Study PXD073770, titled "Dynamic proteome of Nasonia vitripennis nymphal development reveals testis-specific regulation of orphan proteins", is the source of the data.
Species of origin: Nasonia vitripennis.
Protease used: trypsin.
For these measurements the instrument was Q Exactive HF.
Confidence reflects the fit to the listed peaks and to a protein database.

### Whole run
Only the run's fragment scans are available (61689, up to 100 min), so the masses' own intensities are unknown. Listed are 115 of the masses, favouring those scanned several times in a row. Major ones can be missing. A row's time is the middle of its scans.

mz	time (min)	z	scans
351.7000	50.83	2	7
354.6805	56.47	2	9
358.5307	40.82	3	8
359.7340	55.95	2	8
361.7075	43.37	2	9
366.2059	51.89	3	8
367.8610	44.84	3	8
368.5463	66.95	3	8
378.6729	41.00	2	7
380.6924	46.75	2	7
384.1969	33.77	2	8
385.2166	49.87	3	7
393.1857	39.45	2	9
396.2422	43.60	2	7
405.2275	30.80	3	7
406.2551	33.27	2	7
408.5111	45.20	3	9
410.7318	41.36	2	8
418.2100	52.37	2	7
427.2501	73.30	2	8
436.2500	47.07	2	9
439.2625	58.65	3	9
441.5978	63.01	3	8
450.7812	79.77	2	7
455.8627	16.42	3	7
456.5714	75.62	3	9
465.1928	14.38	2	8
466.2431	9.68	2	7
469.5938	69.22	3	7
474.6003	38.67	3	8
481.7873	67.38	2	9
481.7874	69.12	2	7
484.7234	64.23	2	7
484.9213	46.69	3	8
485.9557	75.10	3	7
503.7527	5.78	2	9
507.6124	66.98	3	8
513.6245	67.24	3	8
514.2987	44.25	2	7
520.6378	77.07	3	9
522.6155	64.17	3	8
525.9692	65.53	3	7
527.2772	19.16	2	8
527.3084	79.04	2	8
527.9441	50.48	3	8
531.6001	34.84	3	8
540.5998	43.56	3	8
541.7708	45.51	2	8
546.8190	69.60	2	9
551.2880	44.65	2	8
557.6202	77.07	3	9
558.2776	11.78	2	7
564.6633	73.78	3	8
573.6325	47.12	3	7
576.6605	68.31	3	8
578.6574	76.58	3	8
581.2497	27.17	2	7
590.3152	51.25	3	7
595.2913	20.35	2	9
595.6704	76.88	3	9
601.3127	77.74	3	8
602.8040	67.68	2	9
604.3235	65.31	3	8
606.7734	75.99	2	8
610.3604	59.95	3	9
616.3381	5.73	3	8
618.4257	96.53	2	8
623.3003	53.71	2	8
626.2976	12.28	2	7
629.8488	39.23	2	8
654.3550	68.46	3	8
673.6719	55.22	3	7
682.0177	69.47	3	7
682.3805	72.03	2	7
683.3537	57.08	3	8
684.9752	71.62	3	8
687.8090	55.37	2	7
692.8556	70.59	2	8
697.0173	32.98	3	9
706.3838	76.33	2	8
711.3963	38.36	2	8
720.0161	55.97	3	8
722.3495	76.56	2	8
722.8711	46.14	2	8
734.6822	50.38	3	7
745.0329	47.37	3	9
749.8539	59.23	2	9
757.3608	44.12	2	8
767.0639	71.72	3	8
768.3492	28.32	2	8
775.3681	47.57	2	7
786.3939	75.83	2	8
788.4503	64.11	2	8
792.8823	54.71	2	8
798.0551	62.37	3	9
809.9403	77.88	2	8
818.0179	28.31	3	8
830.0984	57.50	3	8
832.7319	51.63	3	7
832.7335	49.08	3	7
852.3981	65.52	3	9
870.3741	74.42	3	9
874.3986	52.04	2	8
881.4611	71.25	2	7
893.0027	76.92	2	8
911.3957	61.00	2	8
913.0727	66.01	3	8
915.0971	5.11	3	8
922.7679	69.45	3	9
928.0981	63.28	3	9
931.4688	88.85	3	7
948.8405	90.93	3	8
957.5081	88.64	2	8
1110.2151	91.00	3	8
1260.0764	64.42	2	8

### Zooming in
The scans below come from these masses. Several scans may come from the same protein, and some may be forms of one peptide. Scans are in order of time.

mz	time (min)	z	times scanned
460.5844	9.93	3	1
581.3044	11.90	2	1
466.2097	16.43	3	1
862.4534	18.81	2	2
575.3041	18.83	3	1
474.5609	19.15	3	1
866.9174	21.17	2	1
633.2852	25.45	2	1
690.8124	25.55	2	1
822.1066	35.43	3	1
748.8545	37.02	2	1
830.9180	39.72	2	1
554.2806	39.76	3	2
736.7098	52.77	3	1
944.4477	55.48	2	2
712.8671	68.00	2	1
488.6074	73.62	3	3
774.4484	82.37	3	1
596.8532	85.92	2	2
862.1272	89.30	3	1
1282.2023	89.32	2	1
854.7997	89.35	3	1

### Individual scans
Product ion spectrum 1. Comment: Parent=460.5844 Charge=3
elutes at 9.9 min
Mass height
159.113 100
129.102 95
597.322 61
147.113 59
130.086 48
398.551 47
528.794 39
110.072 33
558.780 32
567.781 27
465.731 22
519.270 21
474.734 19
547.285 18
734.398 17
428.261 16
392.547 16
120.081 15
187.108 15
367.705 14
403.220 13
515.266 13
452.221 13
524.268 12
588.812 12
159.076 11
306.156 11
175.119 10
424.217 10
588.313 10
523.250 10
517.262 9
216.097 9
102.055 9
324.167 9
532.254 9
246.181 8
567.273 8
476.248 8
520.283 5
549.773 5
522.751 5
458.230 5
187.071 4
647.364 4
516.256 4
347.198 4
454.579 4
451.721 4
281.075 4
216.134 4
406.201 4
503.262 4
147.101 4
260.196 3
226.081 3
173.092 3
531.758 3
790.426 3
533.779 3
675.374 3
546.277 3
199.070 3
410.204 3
Annotation:
  147.113 y1 +K
  246.181 y2 +V
  528.794 y9 2+
  597.322 y10 2+ +H
  398.551 y10 3+
  187.108 b2 +SV
  324.167 b3 +H
  517.262 b9 2+
  567.781 b10 2+ +T
  129.102 y1-H2O
  130.086 y1-NH3
  520.283 y9-NH3 2+
  588.313 y10-H2O 2+
  588.812 y10-NH3 2+
  306.156 b3-H2O
  558.780 b10-H2O 2+
  159.113 a2
  454.579 p-H2O 3+
  110.072 imm. H
Plausible peptides:
  SVHSDRHTITVK, 99%
Source protein: Lethal giant larvae homologue 2 domain-containing protein (A0A7M7H4I0)

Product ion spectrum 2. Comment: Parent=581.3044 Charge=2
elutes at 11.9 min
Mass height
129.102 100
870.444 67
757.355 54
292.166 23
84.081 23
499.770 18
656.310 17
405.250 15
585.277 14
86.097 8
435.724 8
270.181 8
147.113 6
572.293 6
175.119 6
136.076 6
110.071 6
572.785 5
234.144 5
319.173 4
Annotation:
  175.119 y1 +R
  319.173 y3 +GS
  585.277 y5 +HE
  656.310 y6 +A
  757.355 y7 +T
  870.444 y8 +L
  435.724 y8 2+
  499.770 y9 2+ +K
  292.166 b2 +YK
  405.250 b3 +L
  572.293 p-H2O 2+
  572.785 p-NH3 2+
  84.081 imm. K-NH3
  86.097 imm. L/I
  110.071 imm. H
  136.076 imm. Y
Plausible peptides:
  YKLTAHEGSR, 99%
Source protein: Lethal giant larvae homologue 2 domain-containing protein (A0A7M7H4I0)

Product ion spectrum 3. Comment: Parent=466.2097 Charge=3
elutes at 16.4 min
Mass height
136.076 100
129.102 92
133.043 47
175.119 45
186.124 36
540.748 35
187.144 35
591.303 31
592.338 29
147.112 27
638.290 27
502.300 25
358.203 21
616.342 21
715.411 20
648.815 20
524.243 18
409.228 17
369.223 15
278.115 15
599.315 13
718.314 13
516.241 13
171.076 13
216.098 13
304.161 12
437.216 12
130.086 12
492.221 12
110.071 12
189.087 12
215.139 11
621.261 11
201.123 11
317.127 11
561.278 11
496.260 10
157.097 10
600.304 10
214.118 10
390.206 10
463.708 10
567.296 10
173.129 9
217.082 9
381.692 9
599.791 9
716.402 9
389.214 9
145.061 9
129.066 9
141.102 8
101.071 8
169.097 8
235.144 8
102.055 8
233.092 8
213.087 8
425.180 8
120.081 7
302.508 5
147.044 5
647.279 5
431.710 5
Annotation:
  175.119 y1 +R
  409.228 y3 +PH
  496.260 y4 +S
  567.296 y5 +A
  463.708 y8 2+ +PDM[Oxidation]
  492.221 y9 2+ +G
  540.748 y10 2+ +P
  157.097 b2 +GV
  317.127 b3 +C[Carbamidomethyl]
  431.710 y8-CH4SO 2+
  129.102 a2
  110.071 imm. H
  133.043 imm. C(cam)
Plausible peptides:
  GVC[Carbamidomethyl]PGPDM[Oxidation]ASPHR, 99%
Source protein: Lethal giant larvae homologue 2 domain-containing protein (A0A7M7H4I0)

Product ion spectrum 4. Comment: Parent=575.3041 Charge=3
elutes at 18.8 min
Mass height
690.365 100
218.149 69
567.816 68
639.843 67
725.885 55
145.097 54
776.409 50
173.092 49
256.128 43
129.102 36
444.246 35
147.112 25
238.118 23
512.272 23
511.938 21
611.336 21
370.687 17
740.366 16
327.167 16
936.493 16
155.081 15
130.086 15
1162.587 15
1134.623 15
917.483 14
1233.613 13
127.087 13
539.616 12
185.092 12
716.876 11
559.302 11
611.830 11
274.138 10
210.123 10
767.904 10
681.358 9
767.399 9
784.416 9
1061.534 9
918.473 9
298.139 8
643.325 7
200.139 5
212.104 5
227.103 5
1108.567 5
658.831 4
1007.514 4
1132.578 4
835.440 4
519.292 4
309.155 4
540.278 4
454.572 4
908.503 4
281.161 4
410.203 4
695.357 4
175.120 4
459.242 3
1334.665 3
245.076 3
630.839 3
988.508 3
Annotation:
  147.112 y1 +K
  218.149 y2 +A
  444.246 y4 +PE
  784.416 y8
  519.292 y10 2+ +PR
  1134.623 y11 +P
  567.816 y11 2+
  611.336 y12 2+ +S
  639.843 y13 2+ +G
  690.365 y14 2+ +T
  725.885 y15 2+ +A
  776.409 y16 2+ +T
  173.092 b2 +AT
  274.138 b3 +T
  1108.567 b12
  129.102 y1-H2O
  130.086 y1-NH3
  200.139 y2-H2O
  767.399 y8-NH3
  559.302 y11-NH3 2+
  630.839 y13-H2O 2+
  681.358 y14-H2O 2+
  716.876 y15-H2O 2+
  155.081 b2-H2O
  256.128 b3-H2O
  327.167 b4-H2O
  145.097 a2
  185.092 internal SP
  227.103 internal PE
  298.139 internal APE
Plausible peptides:
  ATTATGSPPRPATAPEAK, 99%
Source protein: Lethal giant larvae homologue 2 domain-containing protein (A0A7M7H4I0)

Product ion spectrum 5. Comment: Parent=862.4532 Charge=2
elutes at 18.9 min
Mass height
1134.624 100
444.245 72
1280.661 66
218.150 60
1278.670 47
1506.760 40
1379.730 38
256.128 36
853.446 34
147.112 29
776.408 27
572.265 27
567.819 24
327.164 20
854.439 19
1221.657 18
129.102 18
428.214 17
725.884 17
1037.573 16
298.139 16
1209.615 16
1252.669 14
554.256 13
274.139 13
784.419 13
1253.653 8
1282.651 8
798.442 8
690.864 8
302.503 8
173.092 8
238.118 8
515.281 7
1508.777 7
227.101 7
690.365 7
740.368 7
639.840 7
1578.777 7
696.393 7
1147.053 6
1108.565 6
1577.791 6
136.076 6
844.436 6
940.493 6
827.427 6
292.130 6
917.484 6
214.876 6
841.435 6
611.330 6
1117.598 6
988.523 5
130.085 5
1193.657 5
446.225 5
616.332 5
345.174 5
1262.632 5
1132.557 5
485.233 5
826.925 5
Same neutral mass as scan 4, at another charge and at about the same time. Shared peaks include that scan's y8, y11, y11 2+, y12 2+, y13 2+, y14 2+, y15 2+ and y16 2+.
Annotation:
  147.112 y1 +K
  218.150 y2 +A
  444.245 y4 +PE
  515.281 y5 +A
  616.332 y6 +T
  784.419 y8 +PA
  1037.573 y10 +PR
  1134.624 y11 +P
  567.819 y11 2+
  1221.657 y12 +S
  611.330 y12 2+
  1278.670 y13 +G
  639.840 y13 2+
  1379.730 y14 +T
  690.365 y14 2+
  725.884 y15 2+ +A
  776.408 y16 2+ +T
  826.925 y17 2+ +T
  173.092 b2 +AT
  274.139 b3 +T
  345.174 b4 +A
  446.225 b5 +T
  940.493 b10
  1108.565 b12 +PA
  1209.615 b13 +T
  1280.661 b14 +A
  1506.760 b16 +PE
  1577.791 b17 +A
  129.102 y1-H2O
  130.085 y1-NH3
  1117.598 y11-NH3
  256.128 b3-H2O
  327.164 b4-H2O
  428.214 b5-H2O
  485.233 b6-H2O
  572.265 b7-H2O
  1262.632 b14-H2O
  1252.669 a14
  853.446 p-H2O 2+
  227.101 internal PE
  298.139 internal APE
  690.864 y14 2+ M+1
  827.427 y17 2+ M+1
Plausible peptides:
  ATTATGSPPRPATAPEAK, 99%
Source protein: Lethal giant larvae homologue 2 domain-containing protein (A0A7M7H4I0)

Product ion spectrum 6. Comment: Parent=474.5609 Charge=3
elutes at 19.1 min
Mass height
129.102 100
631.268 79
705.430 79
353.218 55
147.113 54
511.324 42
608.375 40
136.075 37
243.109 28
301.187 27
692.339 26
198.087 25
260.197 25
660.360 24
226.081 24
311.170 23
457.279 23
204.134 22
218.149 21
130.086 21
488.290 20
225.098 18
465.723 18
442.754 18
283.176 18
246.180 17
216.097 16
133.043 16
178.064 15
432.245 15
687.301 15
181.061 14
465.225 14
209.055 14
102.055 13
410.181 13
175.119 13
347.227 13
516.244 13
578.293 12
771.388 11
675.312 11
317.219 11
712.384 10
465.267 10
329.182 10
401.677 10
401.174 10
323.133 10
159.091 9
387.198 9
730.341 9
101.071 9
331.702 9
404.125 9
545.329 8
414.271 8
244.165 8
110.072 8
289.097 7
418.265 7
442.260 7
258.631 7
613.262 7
Annotation:
  147.113 y1 +K
  204.134 y2 +G
  317.219 y3 +L
  418.265 y4 +T
  578.293 y5 +C[Carbamidomethyl]
  692.339 y6 +N
  387.198 b3 +RTE
  516.244 b4 +E
  631.268 b5 +D
  730.341 b6 +V
  129.102 y1-H2O
  130.086 y1-NH3
  675.312 y6-NH3
  613.262 b5-H2O
  102.055 imm. E
  133.043 imm. C(cam)
Plausible peptides:
  RTEEDVNC[Carbamidomethyl]TLGK, 99%
Source protein: Lethal giant larvae homologue 2 domain-containing protein (A0A7M7H4I0)
Likely co-fragmented peptide: QNPPPPVKA (2+), giving y2 218.149, b2 243.109, y4 414.271, y5 511.324, y6 608.375, y7 705.430

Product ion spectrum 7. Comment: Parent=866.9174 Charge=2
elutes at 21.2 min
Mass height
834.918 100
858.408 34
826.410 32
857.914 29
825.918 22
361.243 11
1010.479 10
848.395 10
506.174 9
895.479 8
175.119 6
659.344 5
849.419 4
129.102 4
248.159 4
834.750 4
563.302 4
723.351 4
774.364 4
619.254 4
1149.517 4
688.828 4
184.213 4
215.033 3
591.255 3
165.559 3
Annotation:
  175.119 y1 +R
  723.351 y7
  1149.517 y11
  688.828 y13 2+ +AR
  895.479 b8
  1010.479 b9 +D
  659.344 y7-CH4SO
  834.918 p-CH4SO 2+
  857.914 p-H2O 2+
  858.408 p-NH3 2+
Plausible peptides:
  QVEARPVDDASGSM[Oxidation]VR, 90%
Source protein: Lethal giant larvae homologue 2 domain-containing protein (A0A7M7H4I0)

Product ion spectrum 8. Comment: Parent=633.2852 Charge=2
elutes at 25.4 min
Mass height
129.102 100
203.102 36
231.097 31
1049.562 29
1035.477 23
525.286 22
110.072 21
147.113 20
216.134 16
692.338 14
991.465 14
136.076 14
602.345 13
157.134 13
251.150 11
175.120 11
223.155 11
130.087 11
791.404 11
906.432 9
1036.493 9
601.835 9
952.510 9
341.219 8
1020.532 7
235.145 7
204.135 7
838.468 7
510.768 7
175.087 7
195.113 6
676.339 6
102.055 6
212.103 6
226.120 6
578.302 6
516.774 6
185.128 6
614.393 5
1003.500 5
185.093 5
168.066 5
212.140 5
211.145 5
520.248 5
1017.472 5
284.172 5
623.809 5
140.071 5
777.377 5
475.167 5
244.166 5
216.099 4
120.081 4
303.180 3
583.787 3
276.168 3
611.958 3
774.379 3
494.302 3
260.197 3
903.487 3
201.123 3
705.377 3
Compared with scan 6, the neutral mass is about 156.11 Da lighter. Shared peaks include scan 6's y1, y2, y5 and y6. Shifted by that mass: scan 6's b3 to 231.097 (b2 here), b5 to 475.167 (b4 here).
Annotation:
  147.113 y1 +K
  204.135 y2 +G
  578.302 y5 +C[Carbamidomethyl]TL
  692.338 y6 +N
  791.404 y7 +V
  906.432 y8 +D
  1035.477 y9 +E
  231.097 b2 +TE
  475.167 b4 +ED
  129.102 y1-H2O
  130.087 y1-NH3
  774.379 y7-NH3
  1017.472 y9-H2O
  203.102 a2
  102.055 imm. E
Plausible peptides:
  TEEDVNC[Carbamidomethyl]TLGK, 99%
Source protein: Lethal giant larvae homologue 2 domain-containing protein (A0A7M7H4I0)

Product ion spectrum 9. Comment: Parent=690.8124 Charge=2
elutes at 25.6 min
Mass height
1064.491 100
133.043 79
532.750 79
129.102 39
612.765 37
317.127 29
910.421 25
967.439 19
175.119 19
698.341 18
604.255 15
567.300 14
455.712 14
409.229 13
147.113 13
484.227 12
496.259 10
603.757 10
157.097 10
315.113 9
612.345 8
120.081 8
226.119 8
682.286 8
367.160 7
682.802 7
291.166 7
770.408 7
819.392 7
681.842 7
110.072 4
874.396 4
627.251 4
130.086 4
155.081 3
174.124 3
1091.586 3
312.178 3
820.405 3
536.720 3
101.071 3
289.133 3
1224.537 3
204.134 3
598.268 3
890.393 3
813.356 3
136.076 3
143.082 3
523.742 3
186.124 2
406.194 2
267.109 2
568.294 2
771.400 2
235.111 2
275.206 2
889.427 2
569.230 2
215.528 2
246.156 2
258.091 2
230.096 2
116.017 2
Relative to scan 3, this peptide measures about 16.00 Da lighter. Recurring here: scan 3's b2, b3, y1, y3, y4 and y5. Shifted by that mass, divided by the ion's charge: scan 3's y8 2+ to 455.712, y9 2+ to 484.227, y10 2+ to 532.750.
Annotation:
  175.119 y1 +R
  312.178 y2 +H
  409.229 y3 +P
  496.259 y4 +S
  567.300 y5 +A
  698.341 y6 +M
  813.356 y7 +D
  910.421 y8 +P
  455.712 y8 2+
  967.439 y9 +G
  484.227 y9 2+
  1064.491 y10 +P
  532.750 y10 2+
  1224.537 y11 +C[Carbamidomethyl]
  612.765 y11 2+
  157.097 b2 +GV
  317.127 b3 +C[Carbamidomethyl]
  603.757 b12 2+
  523.742 y10-H2O 2+
  604.255 y11-NH3 2+
  129.102 a2
  289.133 a3
  155.081 internal PG
  230.096 internal C[Carbamidomethyl]P-CO
  258.091 internal C[Carbamidomethyl]P
  315.113 internal C[Carbamidomethyl]PG
  367.160 internal PGPD
  110.072 imm. H
  133.043 imm. C(cam)
Plausible peptides:
  GVC[Carbamidomethyl]PGPDMASPHR, 99%
Source protein: Lethal giant larvae homologue 2 domain-containing protein (A0A7M7H4I0)

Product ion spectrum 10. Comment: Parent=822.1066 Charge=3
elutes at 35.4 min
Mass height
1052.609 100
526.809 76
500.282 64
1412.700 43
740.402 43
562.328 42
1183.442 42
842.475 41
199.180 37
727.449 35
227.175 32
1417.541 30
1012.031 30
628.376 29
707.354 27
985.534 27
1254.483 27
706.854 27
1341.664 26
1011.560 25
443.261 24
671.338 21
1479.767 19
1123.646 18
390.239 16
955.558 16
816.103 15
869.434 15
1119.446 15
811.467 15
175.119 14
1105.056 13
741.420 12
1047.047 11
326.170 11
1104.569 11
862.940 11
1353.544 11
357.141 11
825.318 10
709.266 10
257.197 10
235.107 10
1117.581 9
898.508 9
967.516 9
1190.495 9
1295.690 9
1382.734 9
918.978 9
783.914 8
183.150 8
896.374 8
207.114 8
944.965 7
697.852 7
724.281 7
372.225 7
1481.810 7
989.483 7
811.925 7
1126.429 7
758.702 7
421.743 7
Annotation:
  175.119 y1 +R
  500.282 y4 +PVE
  628.376 y5 +K
  727.449 y6 +V
  842.475 y7 +D
  421.743 y7 2+
  955.558 y8 +I
  1052.609 y9 +P
  526.809 y9 2+
  1123.646 y10 +A
  562.328 y10 2+
  1295.690 y12 +GD
  1382.734 y13 +S
  1479.767 y14 +P
  740.402 y14 2+
  783.914 y15 2+ +S
  862.940 y17 2+ +AS
  1047.047 y21 2+
  1104.569 y22 2+ +D
  257.197 b2 +KK
  372.225 b3 +D
  443.261 b4 +A
  811.467 b8
  898.508 b9 +S
  985.534 b10 +S
  1341.664 b14
  671.338 b14 2+
  1412.700 b15 +A
  706.854 b15 2+
  811.925 b17 2+ +PI
  869.434 b18 2+ +D
  918.978 b19 2+ +V
  967.516 b10-H2O
  697.852 b15-H2O 2+
  816.103 p-H2O 3+
  326.170 internal PID
  357.141 internal PSGD
  707.354 b15 2+ M+1
Plausible peptides:
  KKDAPSIASSPSGDAPIDVKPVER, 99%
Source protein: Lethal giant larvae homologue 2 domain-containing protein (A0A7M7H4I0)
Likely co-fragmented peptide: IIYAGDDATDEDAM[Oxidation]K (2+), giving b2 227.175, b3 390.239, y6 724.281, y11 1183.442, y12 1254.483, y13 1417.541

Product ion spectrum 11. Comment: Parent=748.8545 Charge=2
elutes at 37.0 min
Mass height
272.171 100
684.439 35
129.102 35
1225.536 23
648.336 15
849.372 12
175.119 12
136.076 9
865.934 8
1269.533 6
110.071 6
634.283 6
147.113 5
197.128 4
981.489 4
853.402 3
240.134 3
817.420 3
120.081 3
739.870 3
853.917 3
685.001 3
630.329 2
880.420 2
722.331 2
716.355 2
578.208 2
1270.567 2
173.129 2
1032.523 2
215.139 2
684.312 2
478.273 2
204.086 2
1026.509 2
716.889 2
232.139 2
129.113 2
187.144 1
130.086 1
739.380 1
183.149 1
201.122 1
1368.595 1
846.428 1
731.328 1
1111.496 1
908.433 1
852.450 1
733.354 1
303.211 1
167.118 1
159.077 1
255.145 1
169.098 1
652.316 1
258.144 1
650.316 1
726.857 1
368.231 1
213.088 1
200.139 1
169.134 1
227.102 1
Annotation:
  175.119 y1 +R
  272.171 y2 +P
  849.372 y7
  1269.533 y11
  1368.595 y12 +V
  648.336 b6
  1225.536 b11
  255.145 y2-NH3
  368.231 b4-H2O
  630.329 b6-H2O
  159.077 internal GT
  213.088 internal DP
  240.134 internal VGT-H2O
  258.144 internal VGT
  578.208 internal PYSDD
  120.081 imm. F
  129.113 imm. R
  136.076 imm. Y
Plausible peptides:
  KVGTFDPYSDDPR, 90%
Source protein: Lethal giant larvae homologue 2 domain-containing protein (A0A7M7H4I0)

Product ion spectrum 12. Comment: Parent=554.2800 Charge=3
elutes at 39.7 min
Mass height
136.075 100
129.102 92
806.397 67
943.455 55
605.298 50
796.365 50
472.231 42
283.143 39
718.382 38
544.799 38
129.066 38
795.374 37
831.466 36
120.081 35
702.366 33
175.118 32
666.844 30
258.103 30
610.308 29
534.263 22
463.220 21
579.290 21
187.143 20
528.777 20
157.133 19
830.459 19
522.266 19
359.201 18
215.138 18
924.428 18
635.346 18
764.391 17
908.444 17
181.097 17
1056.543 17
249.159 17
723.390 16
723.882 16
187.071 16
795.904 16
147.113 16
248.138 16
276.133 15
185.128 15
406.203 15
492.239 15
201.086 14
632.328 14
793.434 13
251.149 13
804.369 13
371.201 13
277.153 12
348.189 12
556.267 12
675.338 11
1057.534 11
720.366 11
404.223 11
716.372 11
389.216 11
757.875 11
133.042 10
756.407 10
Annotation:
  175.118 y1 +R
  632.328 y5
  806.397 y7 +SS
  943.455 y8 +H
  472.231 y8 2+
  1056.543 y9 +L
  528.777 y9 2+
  610.308 y10 2+ +Y
  666.844 y11 2+ +L
  702.366 y12 2+ +A
  129.066 b2 +AG
  258.103 b3 +E
  605.298 b6 +ALY
  718.382 b7 +L
  463.220 y8-H2O 2+
  757.875 y13-H2O 2+
  157.133 internal AL-CO
  185.128 internal AL
  187.071 internal GE
  201.086 internal EA
  249.159 internal LY-CO
  251.149 internal LH
  277.153 internal LY
  348.189 internal ALY
  136.075 imm. Y
Plausible peptides:
  AGEALYLHSSSELQR, 99%
Source protein: Lethal giant larvae homologue 2 domain-containing protein (A0A7M7H4I0)
Likely co-fragmented peptide: QFIIAQGSSR (2+), giving b2 276.133, b3 389.216, y4 406.203, y5 534.263, y8 831.466

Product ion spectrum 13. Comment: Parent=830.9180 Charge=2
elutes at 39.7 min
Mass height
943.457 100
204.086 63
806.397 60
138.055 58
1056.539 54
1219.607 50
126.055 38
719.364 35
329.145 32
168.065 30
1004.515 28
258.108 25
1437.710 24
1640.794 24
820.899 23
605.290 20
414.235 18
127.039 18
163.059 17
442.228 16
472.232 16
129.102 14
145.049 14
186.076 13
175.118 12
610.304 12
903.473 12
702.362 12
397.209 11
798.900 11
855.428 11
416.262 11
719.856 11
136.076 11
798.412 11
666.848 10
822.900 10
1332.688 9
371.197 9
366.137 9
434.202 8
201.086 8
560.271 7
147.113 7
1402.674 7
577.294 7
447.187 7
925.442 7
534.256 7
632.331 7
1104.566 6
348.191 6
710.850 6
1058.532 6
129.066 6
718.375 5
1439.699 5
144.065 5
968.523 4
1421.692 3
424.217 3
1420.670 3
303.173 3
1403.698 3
Same neutral mass as scan 12, in a different charge state and at about the same time. Shared peaks include scan 12's y5, y7, y8, y8 2+, y9, y10 2+, y11 2+ and y12 2+.
Annotation:
  175.118 y1 +R
  303.173 y2 +Q
  416.262 y3 +L
  632.331 y5 +SE
  719.364 y6 +S
  806.397 y7 +S
  943.457 y8 +H
  472.232 y8 2+
  1056.539 y9 +L
  1219.607 y10 +Y
  610.304 y10 2+
  1332.688 y11 +L
  666.848 y11 2+
  702.362 y12 2+ +A
  129.066 b2 +AG
  258.108 b3 +E
  329.145 b4 +A
  442.228 b5 +L
  605.290 b6 +Y
  718.375 b7 +L
  855.428 b8 +H
  925.442 y8-H2O
  424.217 b5-H2O
  414.235 a5
  577.294 a6
  201.086 internal EA
  348.191 internal ALY
  136.076 imm. Y
Plausible peptides:
  AGEALYLHSSSELQR, 99%
Source protein: Lethal giant larvae homologue 2 domain-containing protein (A0A7M7H4I0)

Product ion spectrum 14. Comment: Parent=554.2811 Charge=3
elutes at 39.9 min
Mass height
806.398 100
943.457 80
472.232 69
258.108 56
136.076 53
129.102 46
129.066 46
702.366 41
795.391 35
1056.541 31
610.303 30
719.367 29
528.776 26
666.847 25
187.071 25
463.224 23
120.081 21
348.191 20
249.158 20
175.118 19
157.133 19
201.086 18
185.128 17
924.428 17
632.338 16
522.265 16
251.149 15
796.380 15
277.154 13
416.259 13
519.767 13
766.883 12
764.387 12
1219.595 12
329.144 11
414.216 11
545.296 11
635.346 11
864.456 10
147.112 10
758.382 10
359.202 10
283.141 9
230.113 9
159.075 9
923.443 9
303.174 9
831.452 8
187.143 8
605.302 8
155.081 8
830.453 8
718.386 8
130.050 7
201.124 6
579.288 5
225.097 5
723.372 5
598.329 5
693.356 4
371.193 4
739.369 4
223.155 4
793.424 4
The same neutral mass as scan 13, at another charge and at about the same time. Shared peaks include scan 13's y7, y8, y8 2+, y9, y10, y10 2+, y11 2+ and y12 2+.
Annotation:
  175.118 y1 +R
  303.174 y2 +Q
  416.259 y3 +L
  545.296 y4 +E
  632.338 y5 +S
  719.367 y6 +S
  806.398 y7 +S
  943.457 y8 +H
  472.232 y8 2+
  1056.541 y9 +L
  528.776 y9 2+
  1219.595 y10 +Y
  610.303 y10 2+
  666.847 y11 2+ +L
  702.366 y12 2+ +A
  766.883 y13 2+ +E
  795.391 y14 2+ +G
  129.066 b2 +AG
  258.108 b3 +E
  329.144 b4 +A
  718.386 b7 +LYL
  463.224 y8-H2O 2+
  519.767 y9-H2O 2+
  693.356 y12-H2O 2+
  758.382 y13-NH3 2+
  230.113 a3
  157.133 internal AL-CO
  159.075 internal GE-CO
  185.128 internal AL
  187.071 internal GE
  201.086 internal EA
  223.155 internal LH-CO
  225.097 internal HS
  249.158 internal LY-CO
  251.149 internal LH
  277.154 internal LY
  348.191 internal ALY
  371.193 internal ELQ
  136.076 imm. Y
Plausible peptides:
  AGEALYLHSSSELQR, 99%
Source protein: Lethal giant larvae homologue 2 domain-containing protein (A0A7M7H4I0)

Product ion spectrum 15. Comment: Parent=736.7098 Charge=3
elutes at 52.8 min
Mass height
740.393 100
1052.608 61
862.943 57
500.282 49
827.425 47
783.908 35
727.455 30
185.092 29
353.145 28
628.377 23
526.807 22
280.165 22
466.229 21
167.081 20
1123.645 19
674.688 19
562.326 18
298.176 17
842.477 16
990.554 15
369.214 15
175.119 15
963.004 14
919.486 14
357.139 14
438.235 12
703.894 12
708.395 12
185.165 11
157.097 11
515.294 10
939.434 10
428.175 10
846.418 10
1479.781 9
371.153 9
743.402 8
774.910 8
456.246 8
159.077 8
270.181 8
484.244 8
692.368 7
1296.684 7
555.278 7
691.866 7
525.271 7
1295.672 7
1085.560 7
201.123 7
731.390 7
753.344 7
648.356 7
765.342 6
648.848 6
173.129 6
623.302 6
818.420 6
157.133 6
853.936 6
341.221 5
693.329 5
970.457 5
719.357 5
Compared with scan 10, this peptide measures about 256.19 Da lighter. The peaks in common include that scan's y9, y9 2+, y10, y10 2+, y14, y14 2+, y15 2+ and y17 2+. Moved by the same mass: scan 10's b8 to 555.278 (b6 here).
Annotation:
  175.119 y1 +R
  500.282 y4 +PVE
  628.377 y5 +K
  842.477 y7 +DV
  1052.608 y9 +PI
  526.807 y9 2+
  1123.645 y10 +A
  562.326 y10 2+
  648.356 y12 2+ +GD
  691.866 y13 2+ +S
  1479.781 y14 +P
  740.393 y14 2+
  783.908 y15 2+ +S
  827.425 y16 2+ +S
  862.943 y17 2+ +A
  919.486 y18 2+ +I
  963.004 y19 2+ +S
  674.688 y20 3+ +P
  371.153 b4
  484.244 b5 +I
  555.278 b6 +A
  731.390 y14-H2O 2+
  774.910 y15-H2O 2+
  818.420 y16-H2O 2+
  853.936 y17-H2O 2+
  353.145 b4-H2O
  466.229 b5-H2O
  159.077 a2
  456.246 a5
  157.097 internal PS-CO
  167.081 internal PS-H2O
  173.129 internal SI-CO
  185.092 internal PS
  201.123 internal SI
  280.165 internal PSI-H2O
  298.176 internal PSI
  357.139 internal PSGD
  369.214 internal APSI
  428.175 internal PSGDA
  692.368 y13 2+ M+1
Plausible peptides:
  DAPSIASSPSGDAPIDVKPVER, 99%
Source protein: Lethal giant larvae homologue 2 domain-containing protein (A0A7M7H4I0)

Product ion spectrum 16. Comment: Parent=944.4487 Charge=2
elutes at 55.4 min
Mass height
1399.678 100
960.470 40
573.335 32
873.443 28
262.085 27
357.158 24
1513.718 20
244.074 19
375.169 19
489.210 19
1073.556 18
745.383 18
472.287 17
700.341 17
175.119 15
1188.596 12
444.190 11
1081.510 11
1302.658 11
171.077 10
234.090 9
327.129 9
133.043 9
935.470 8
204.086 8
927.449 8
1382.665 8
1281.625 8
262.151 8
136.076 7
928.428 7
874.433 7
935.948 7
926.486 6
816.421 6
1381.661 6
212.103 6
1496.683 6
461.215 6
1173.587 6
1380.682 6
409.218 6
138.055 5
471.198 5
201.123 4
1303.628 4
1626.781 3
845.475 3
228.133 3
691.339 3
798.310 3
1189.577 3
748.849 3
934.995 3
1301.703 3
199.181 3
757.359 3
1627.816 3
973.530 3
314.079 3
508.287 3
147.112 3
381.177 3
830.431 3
Annotation:
  175.119 y1 +R
  262.151 y2 +S
  472.287 y4 +PI
  573.335 y5 +T
  745.383 y7 +GD
  816.421 y8 +A
  873.443 y9 +G
  960.470 y10 +S
  1073.556 y11 +L
  1188.596 y12 +D
  1399.678 y14 +PN
  700.341 y14 2+
  1513.718 y15 +N
  757.359 y15 2+
  262.085 b2 +C[Carbamidomethyl]T
  375.169 b3 +L
  489.210 b4 +N
  928.428 b8
  1381.661 y14-H2O
  1382.665 y14-NH3
  691.339 y14-H2O 2+
  1496.683 y15-NH3
  748.849 y15-NH3 2+
  244.074 b2-H2O
  357.158 b3-H2O
  471.198 b4-H2O
  798.310 b7-NH3
  133.043 a1
  234.090 a2
  461.215 a4
  201.123 internal LS
  212.103 internal NP
  228.133 internal LN
  327.129 internal PND
Plausible peptides:
  C[Carbamidomethyl]TLNPNDLSGAGDTPISR, 99%
Source protein: Lethal giant larvae homologue 2 domain-containing protein (A0A7M7H4I0)

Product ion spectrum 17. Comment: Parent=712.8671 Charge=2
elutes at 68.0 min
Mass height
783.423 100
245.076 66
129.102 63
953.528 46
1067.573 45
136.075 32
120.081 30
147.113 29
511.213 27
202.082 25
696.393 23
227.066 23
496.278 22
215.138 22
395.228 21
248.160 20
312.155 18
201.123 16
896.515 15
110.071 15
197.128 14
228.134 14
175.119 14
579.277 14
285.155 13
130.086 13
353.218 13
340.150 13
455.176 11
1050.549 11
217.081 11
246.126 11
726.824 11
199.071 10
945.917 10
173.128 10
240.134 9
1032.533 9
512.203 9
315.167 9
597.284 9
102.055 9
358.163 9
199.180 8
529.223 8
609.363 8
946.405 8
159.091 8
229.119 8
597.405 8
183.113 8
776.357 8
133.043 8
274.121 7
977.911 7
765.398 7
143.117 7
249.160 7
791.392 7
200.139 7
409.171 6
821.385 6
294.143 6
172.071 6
Annotation:
  147.113 y1 +K
  248.160 y2 +T
  395.228 y3 +F
  496.278 y4 +T
  609.363 y5 +L
  696.393 y6 +S
  783.423 y7 +S
  896.515 y8 +I
  953.528 y9 +G
  1067.573 y10 +N
  245.076 b2 +ED
  358.163 b3 +I
  529.223 b5 +NG
  129.102 y1-H2O
  130.086 y1-NH3
  1050.549 y10-NH3
  227.066 b2-H2O
  340.150 b3-H2O
  455.176 b4-NH3
  511.213 b5-H2O
  512.203 b5-NH3
  102.055 a1
  217.081 a2
  172.071 internal NG
  173.128 internal IS-CO
  183.113 internal IS-H2O
  197.128 internal LT-H2O
  200.139 internal IN-CO
  201.123 internal IS
  215.138 internal LT
  228.134 internal IN
  229.119 internal DI
  285.155 internal ING
  120.081 imm. F
Plausible peptides:
  EDINGISSLTFTK, 99%
Source protein: Lethal giant larvae homologue 2 domain-containing protein (A0A7M7H4I0)

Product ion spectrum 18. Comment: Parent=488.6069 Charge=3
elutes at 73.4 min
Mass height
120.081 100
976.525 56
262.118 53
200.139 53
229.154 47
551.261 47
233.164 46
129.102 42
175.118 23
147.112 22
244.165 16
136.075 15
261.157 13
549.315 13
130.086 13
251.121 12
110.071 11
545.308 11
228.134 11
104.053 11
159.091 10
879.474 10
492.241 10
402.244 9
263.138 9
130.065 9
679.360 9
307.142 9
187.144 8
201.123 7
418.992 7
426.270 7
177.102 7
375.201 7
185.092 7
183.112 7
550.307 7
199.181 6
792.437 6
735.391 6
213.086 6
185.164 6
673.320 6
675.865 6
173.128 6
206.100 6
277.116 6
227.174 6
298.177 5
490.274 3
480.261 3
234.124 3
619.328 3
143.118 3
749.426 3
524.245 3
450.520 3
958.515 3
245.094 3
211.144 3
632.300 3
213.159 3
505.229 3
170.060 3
Annotation:
  147.112 y1 +K
  307.142 y2 +C[Carbamidomethyl]
  551.261 y4 +PF
  679.360 y5 +K
  792.437 y6 +L
  879.474 y7 +S
  976.525 y8 +P
  545.308 y9 2+ +L
  675.865 y11 2+ +FN
  261.157 b2 +IF
  375.201 b3 +N
  129.102 y1-H2O
  130.086 y1-NH3
  958.515 y8-H2O
  233.164 a2
  173.128 internal SL-CO
  183.112 internal SL-H2O
  185.092 internal PS
  200.139 internal NL-CO
  201.123 internal SL
  211.144 internal LP
  228.134 internal NL
  234.124 internal FN-CO
  262.118 internal FN
  298.177 internal LPS
  426.270 internal PSLK
  120.081 imm. F
Plausible peptides:
  IFNLPSLKPFC[Carbamidomethyl]K, 99%
Source protein: Lethal giant larvae homologue 2 domain-containing protein (A0A7M7H4I0)

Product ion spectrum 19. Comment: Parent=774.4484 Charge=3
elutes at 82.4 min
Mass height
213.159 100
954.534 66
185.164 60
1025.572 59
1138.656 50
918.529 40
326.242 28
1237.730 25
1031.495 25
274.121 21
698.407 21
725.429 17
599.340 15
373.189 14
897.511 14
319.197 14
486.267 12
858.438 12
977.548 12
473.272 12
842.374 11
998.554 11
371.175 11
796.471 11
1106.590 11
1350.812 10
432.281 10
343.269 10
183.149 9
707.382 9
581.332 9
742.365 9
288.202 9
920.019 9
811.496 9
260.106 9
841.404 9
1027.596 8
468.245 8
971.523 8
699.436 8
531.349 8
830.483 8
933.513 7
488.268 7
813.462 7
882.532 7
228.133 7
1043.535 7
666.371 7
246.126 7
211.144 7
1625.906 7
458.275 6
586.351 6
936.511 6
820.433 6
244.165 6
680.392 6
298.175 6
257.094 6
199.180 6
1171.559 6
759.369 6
Annotation:
  319.197 y3 +TAK
  432.281 y4 +I
  531.349 y5 +V
  725.429 y7 +GH
  796.471 y8 +A
  897.511 y9 +T
  954.534 y10 +G
  1025.572 y11 +A
  1138.656 y12 +I
  1237.730 y13 +V
  1350.812 y14 +L
  1625.906 y17 +SST
  813.462 y17 2+
  918.529 y19 2+ +PL
  998.554 y20 2+ +C[Carbamidomethyl]
  213.159 b2 +VL
  326.242 b3 +L
  486.267 b4 +C[Carbamidomethyl]
  971.523 b9
  185.164 a2
  183.149 internal PL-CO
  211.144 internal PL
  246.126 internal LC[Carbamidomethyl]-CO
  274.121 internal LC[Carbamidomethyl]
  298.175 internal PLS
  371.175 internal LC[Carbamidomethyl]P
  599.340 internal PLSSTL
Plausible peptides:
  VLLC[Carbamidomethyl]PLSSTLVIAGTAGHVITAK, 99%
Source protein: Lethal giant larvae homologue 2 domain-containing protein (A0A7M7H4I0)
Likely co-fragmented peptide: LAMQEFMILPTGAK (2+), giving y5 473.272, y6 586.351, y7 699.436, y8 830.483, y9 977.548, y10 1106.590

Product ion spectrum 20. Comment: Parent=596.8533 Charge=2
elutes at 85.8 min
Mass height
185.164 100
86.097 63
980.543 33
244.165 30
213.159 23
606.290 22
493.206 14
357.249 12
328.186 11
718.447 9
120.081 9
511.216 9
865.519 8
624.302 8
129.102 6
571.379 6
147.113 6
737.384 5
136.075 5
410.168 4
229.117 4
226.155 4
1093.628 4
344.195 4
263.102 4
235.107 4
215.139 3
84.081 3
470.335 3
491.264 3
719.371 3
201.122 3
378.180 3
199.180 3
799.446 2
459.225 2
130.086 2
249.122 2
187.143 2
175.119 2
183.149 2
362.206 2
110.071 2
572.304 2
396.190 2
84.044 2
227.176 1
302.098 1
Annotation:
  147.113 y1 +K
  244.165 y2 +P
  357.249 y3 +L
  470.335 y4 +I
  571.379 y5 +T
  718.447 y6 +F
  865.519 y7 +F
  980.543 y8 +D
  1093.628 y9 +I
  213.159 b2 +VI
  328.186 b3 +D
  129.102 y1-H2O
  130.086 y1-NH3
  226.155 y2-H2O
  185.164 a2
  187.143 internal TI-CO
  199.180 internal IL-CO
  201.122 internal ID-CO
  215.139 internal TI
  227.176 internal IL
  229.117 internal ID
  235.107 internal DF-CO
  249.122 internal FT
  263.102 internal DF
  344.195 internal FTI-H2O
  362.206 internal FTI
  378.180 internal FFT-H2O
  396.190 internal FFT
  410.168 internal DFF
  511.216 internal DFFT
  84.081 imm. K-NH3
  86.097 imm. L/I
  120.081 imm. F
Plausible peptides:
  VIDFFTILPK, 99%
Source protein: Lethal giant larvae homologue 2 domain-containing protein (A0A7M7H4I0)

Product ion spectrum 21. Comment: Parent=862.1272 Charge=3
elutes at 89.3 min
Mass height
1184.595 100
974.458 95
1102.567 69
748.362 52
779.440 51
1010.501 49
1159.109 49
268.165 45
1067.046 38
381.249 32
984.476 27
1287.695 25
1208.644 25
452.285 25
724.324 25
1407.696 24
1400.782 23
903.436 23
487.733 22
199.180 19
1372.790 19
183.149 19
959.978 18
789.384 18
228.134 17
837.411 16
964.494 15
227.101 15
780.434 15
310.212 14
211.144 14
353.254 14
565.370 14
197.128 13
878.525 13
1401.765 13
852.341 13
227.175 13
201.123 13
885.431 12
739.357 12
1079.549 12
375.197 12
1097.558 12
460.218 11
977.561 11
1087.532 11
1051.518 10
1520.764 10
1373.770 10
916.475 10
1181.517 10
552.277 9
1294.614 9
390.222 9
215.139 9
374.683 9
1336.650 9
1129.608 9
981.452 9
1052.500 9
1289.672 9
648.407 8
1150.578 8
Annotation: no assignments
Plausible peptides: unidentified

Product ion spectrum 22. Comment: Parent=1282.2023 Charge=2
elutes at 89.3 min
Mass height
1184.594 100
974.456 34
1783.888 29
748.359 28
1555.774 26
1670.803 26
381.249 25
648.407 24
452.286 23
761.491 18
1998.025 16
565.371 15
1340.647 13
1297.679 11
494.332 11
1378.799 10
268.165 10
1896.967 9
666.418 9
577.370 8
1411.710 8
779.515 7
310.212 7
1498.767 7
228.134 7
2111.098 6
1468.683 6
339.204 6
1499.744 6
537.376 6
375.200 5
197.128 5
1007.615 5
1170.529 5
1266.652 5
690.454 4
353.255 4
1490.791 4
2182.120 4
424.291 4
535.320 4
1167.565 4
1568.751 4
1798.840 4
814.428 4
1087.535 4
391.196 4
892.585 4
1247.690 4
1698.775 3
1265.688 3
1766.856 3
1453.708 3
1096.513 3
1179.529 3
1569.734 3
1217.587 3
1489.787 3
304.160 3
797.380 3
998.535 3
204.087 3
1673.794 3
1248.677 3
Annotation:
  304.160 y2 +ER
  375.200 y3 +A
  748.359 y6 +PFE
  974.456 y8 +PE
  1087.535 y9 +L
  1184.594 y10 +P
  1297.679 y11 +I
  1411.710 y12 +N
  1498.767 y13 +S
  1555.774 y14 +G
  1670.803 y15 +D
  1783.888 y16 +L
  1896.967 y17 +I
  1998.025 y18 +T
  2111.098 y19 +I
  2182.120 y20 +A
  268.165 b3 +APV
  381.249 b4 +I
  452.286 b5 +A
  565.371 b6 +I
  666.418 b7 +T
  892.585 b9 +IL
  1007.615 b10 +D
  1378.799 b14
  1167.565 y10-NH3
  1766.856 y16-NH3
  648.407 b7-H2O
  761.491 b8-H2O
  1247.690 b13-H2O
  1248.677 b13-NH3
  353.255 a4
  424.291 a5
  537.376 a6
  197.128 internal PV
  228.134 internal NI
  310.212 internal PVI
  494.332 internal PVIAI
Plausible peptides:
  APVIAITILDGSNIPLPEPFEAER picked at isotope +1, 99%
Source protein: Lethal giant larvae homologue 2 domain-containing protein (A0A7M7H4I0)

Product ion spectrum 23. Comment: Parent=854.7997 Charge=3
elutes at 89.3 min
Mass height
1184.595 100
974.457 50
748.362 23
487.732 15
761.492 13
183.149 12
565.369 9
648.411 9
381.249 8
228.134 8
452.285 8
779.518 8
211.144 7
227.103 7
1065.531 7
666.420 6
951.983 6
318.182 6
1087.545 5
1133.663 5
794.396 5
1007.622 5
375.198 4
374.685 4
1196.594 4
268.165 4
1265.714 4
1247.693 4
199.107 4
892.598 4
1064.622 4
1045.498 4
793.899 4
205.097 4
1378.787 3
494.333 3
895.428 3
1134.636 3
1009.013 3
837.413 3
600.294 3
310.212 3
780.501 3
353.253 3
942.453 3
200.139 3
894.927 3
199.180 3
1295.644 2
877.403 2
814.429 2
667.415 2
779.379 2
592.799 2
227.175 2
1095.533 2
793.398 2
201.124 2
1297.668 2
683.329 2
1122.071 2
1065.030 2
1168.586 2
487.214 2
Annotation:
  375.198 y3 +AER
  748.362 y6 +PFE
  374.685 y6 2+
  877.403 y7 +E
  974.457 y8 +P
  487.732 y8 2+
  1087.545 y9 +L
  1184.595 y10 +P
  592.799 y10 2+
  1297.668 y11 +I
  268.165 b3 +APV
  381.249 b4 +I
  452.285 b5 +A
  565.369 b6 +I
  666.420 b7 +T
  892.598 b9 +IL
  1007.622 b10 +D
  1064.622 b11 +G
  1265.714 b13 +SN
  1378.787 b14 +I
  487.214 y4-NH3
  648.411 b7-H2O
  761.492 b8-H2O
  1133.663 b12-H2O
  1247.693 b13-H2O
  353.253 a4
  183.149 internal IP-CO
  199.107 internal PE-CO
  199.180 internal IL-CO
  200.139 internal NI-CO
  211.144 internal IP
  227.103 internal PE
  227.175 internal IL
  228.134 internal NI
  310.212 internal PVI
  494.333 internal PVIAI
Plausible peptides:
  APVIAITILDGSNIPLPEPFEAER, 99%
Source protein: Lethal giant larvae homologue 2 domain-containing protein (A0A7M7H4I0)

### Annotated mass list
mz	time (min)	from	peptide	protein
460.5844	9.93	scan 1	SVHSDRHTITVK	Lethal giant larvae homologue 2 domain-containing protein (A0A7M7H4I0)
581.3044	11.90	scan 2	YKLTAHEGSR	Lethal giant larvae homologue 2 domain-containing protein (A0A7M7H4I0)
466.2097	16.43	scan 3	GVC[Carbamidomethyl]PGPDM[Oxidation]ASPHR	Lethal giant larvae homologue 2 domain-containing protein (A0A7M7H4I0)
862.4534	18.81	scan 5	ATTATGSPPRPATAPEAK	Lethal giant larvae homologue 2 domain-containing protein (A0A7M7H4I0)
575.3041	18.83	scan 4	ATTATGSPPRPATAPEAK	Lethal giant larvae homologue 2 domain-containing protein (A0A7M7H4I0)
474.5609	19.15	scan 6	RTEEDVNC[Carbamidomethyl]TLGK	Lethal giant larvae homologue 2 domain-containing protein (A0A7M7H4I0)
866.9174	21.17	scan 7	QVEARPVDDASGSM[Oxidation]VR	Lethal giant larvae homologue 2 domain-containing protein (A0A7M7H4I0)
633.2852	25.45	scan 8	TEEDVNC[Carbamidomethyl]TLGK	Lethal giant larvae homologue 2 domain-containing protein (A0A7M7H4I0)
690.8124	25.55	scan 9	GVC[Carbamidomethyl]PGPDMASPHR	Lethal giant larvae homologue 2 domain-containing protein (A0A7M7H4I0)
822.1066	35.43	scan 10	KKDAPSIASSPSGDAPIDVKPVER	Lethal giant larvae homologue 2 domain-containing protein (A0A7M7H4I0)
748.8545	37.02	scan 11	KVGTFDPYSDDPR	Lethal giant larvae homologue 2 domain-containing protein (A0A7M7H4I0)
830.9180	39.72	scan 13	AGEALYLHSSSELQR	Lethal giant larvae homologue 2 domain-containing protein (A0A7M7H4I0)
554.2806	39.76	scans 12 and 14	AGEALYLHSSSELQR	Lethal giant larvae homologue 2 domain-containing protein (A0A7M7H4I0)
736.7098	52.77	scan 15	DAPSIASSPSGDAPIDVKPVER	Lethal giant larvae homologue 2 domain-containing protein (A0A7M7H4I0)
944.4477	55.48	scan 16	C[Carbamidomethyl]TLNPNDLSGAGDTPISR	Lethal giant larvae homologue 2 domain-containing protein (A0A7M7H4I0)
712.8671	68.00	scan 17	EDINGISSLTFTK	Lethal giant larvae homologue 2 domain-containing protein (A0A7M7H4I0)
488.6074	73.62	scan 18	IFNLPSLKPFC[Carbamidomethyl]K	Lethal giant larvae homologue 2 domain-containing protein (A0A7M7H4I0)
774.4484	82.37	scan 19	VLLC[Carbamidomethyl]PLSSTLVIAGTAGHVITAK	Lethal giant larvae homologue 2 domain-containing protein (A0A7M7H4I0)
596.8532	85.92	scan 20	VIDFFTILPK	Lethal giant larvae homologue 2 domain-containing protein (A0A7M7H4I0)
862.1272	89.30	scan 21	unassigned	-
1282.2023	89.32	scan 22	APVIAITILDGSNIPLPEPFEAER picked at isotope +1	Lethal giant larvae homologue 2 domain-containing protein (A0A7M7H4I0)
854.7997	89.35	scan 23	APVIAITILDGSNIPLPEPFEAER	Lethal giant larvae homologue 2 domain-containing protein (A0A7M7H4I0)

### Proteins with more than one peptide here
- Scans 1, 2, 3, 4, 5, 6, 7, 8, 9, 10, 11, 12, 13, 14, 15, 16, 17, 18, 19, 20, 22 and 23: 17 peptides of Lethal giant larvae homologue 2 domain-containing protein (A0A7M7H4I0). These scans cover residues 304-315, 332-341, 512-524, 530-552, 646-663, 687-744, 785-796, 804-840, 851-872 and 925-952 of its 1212 residues.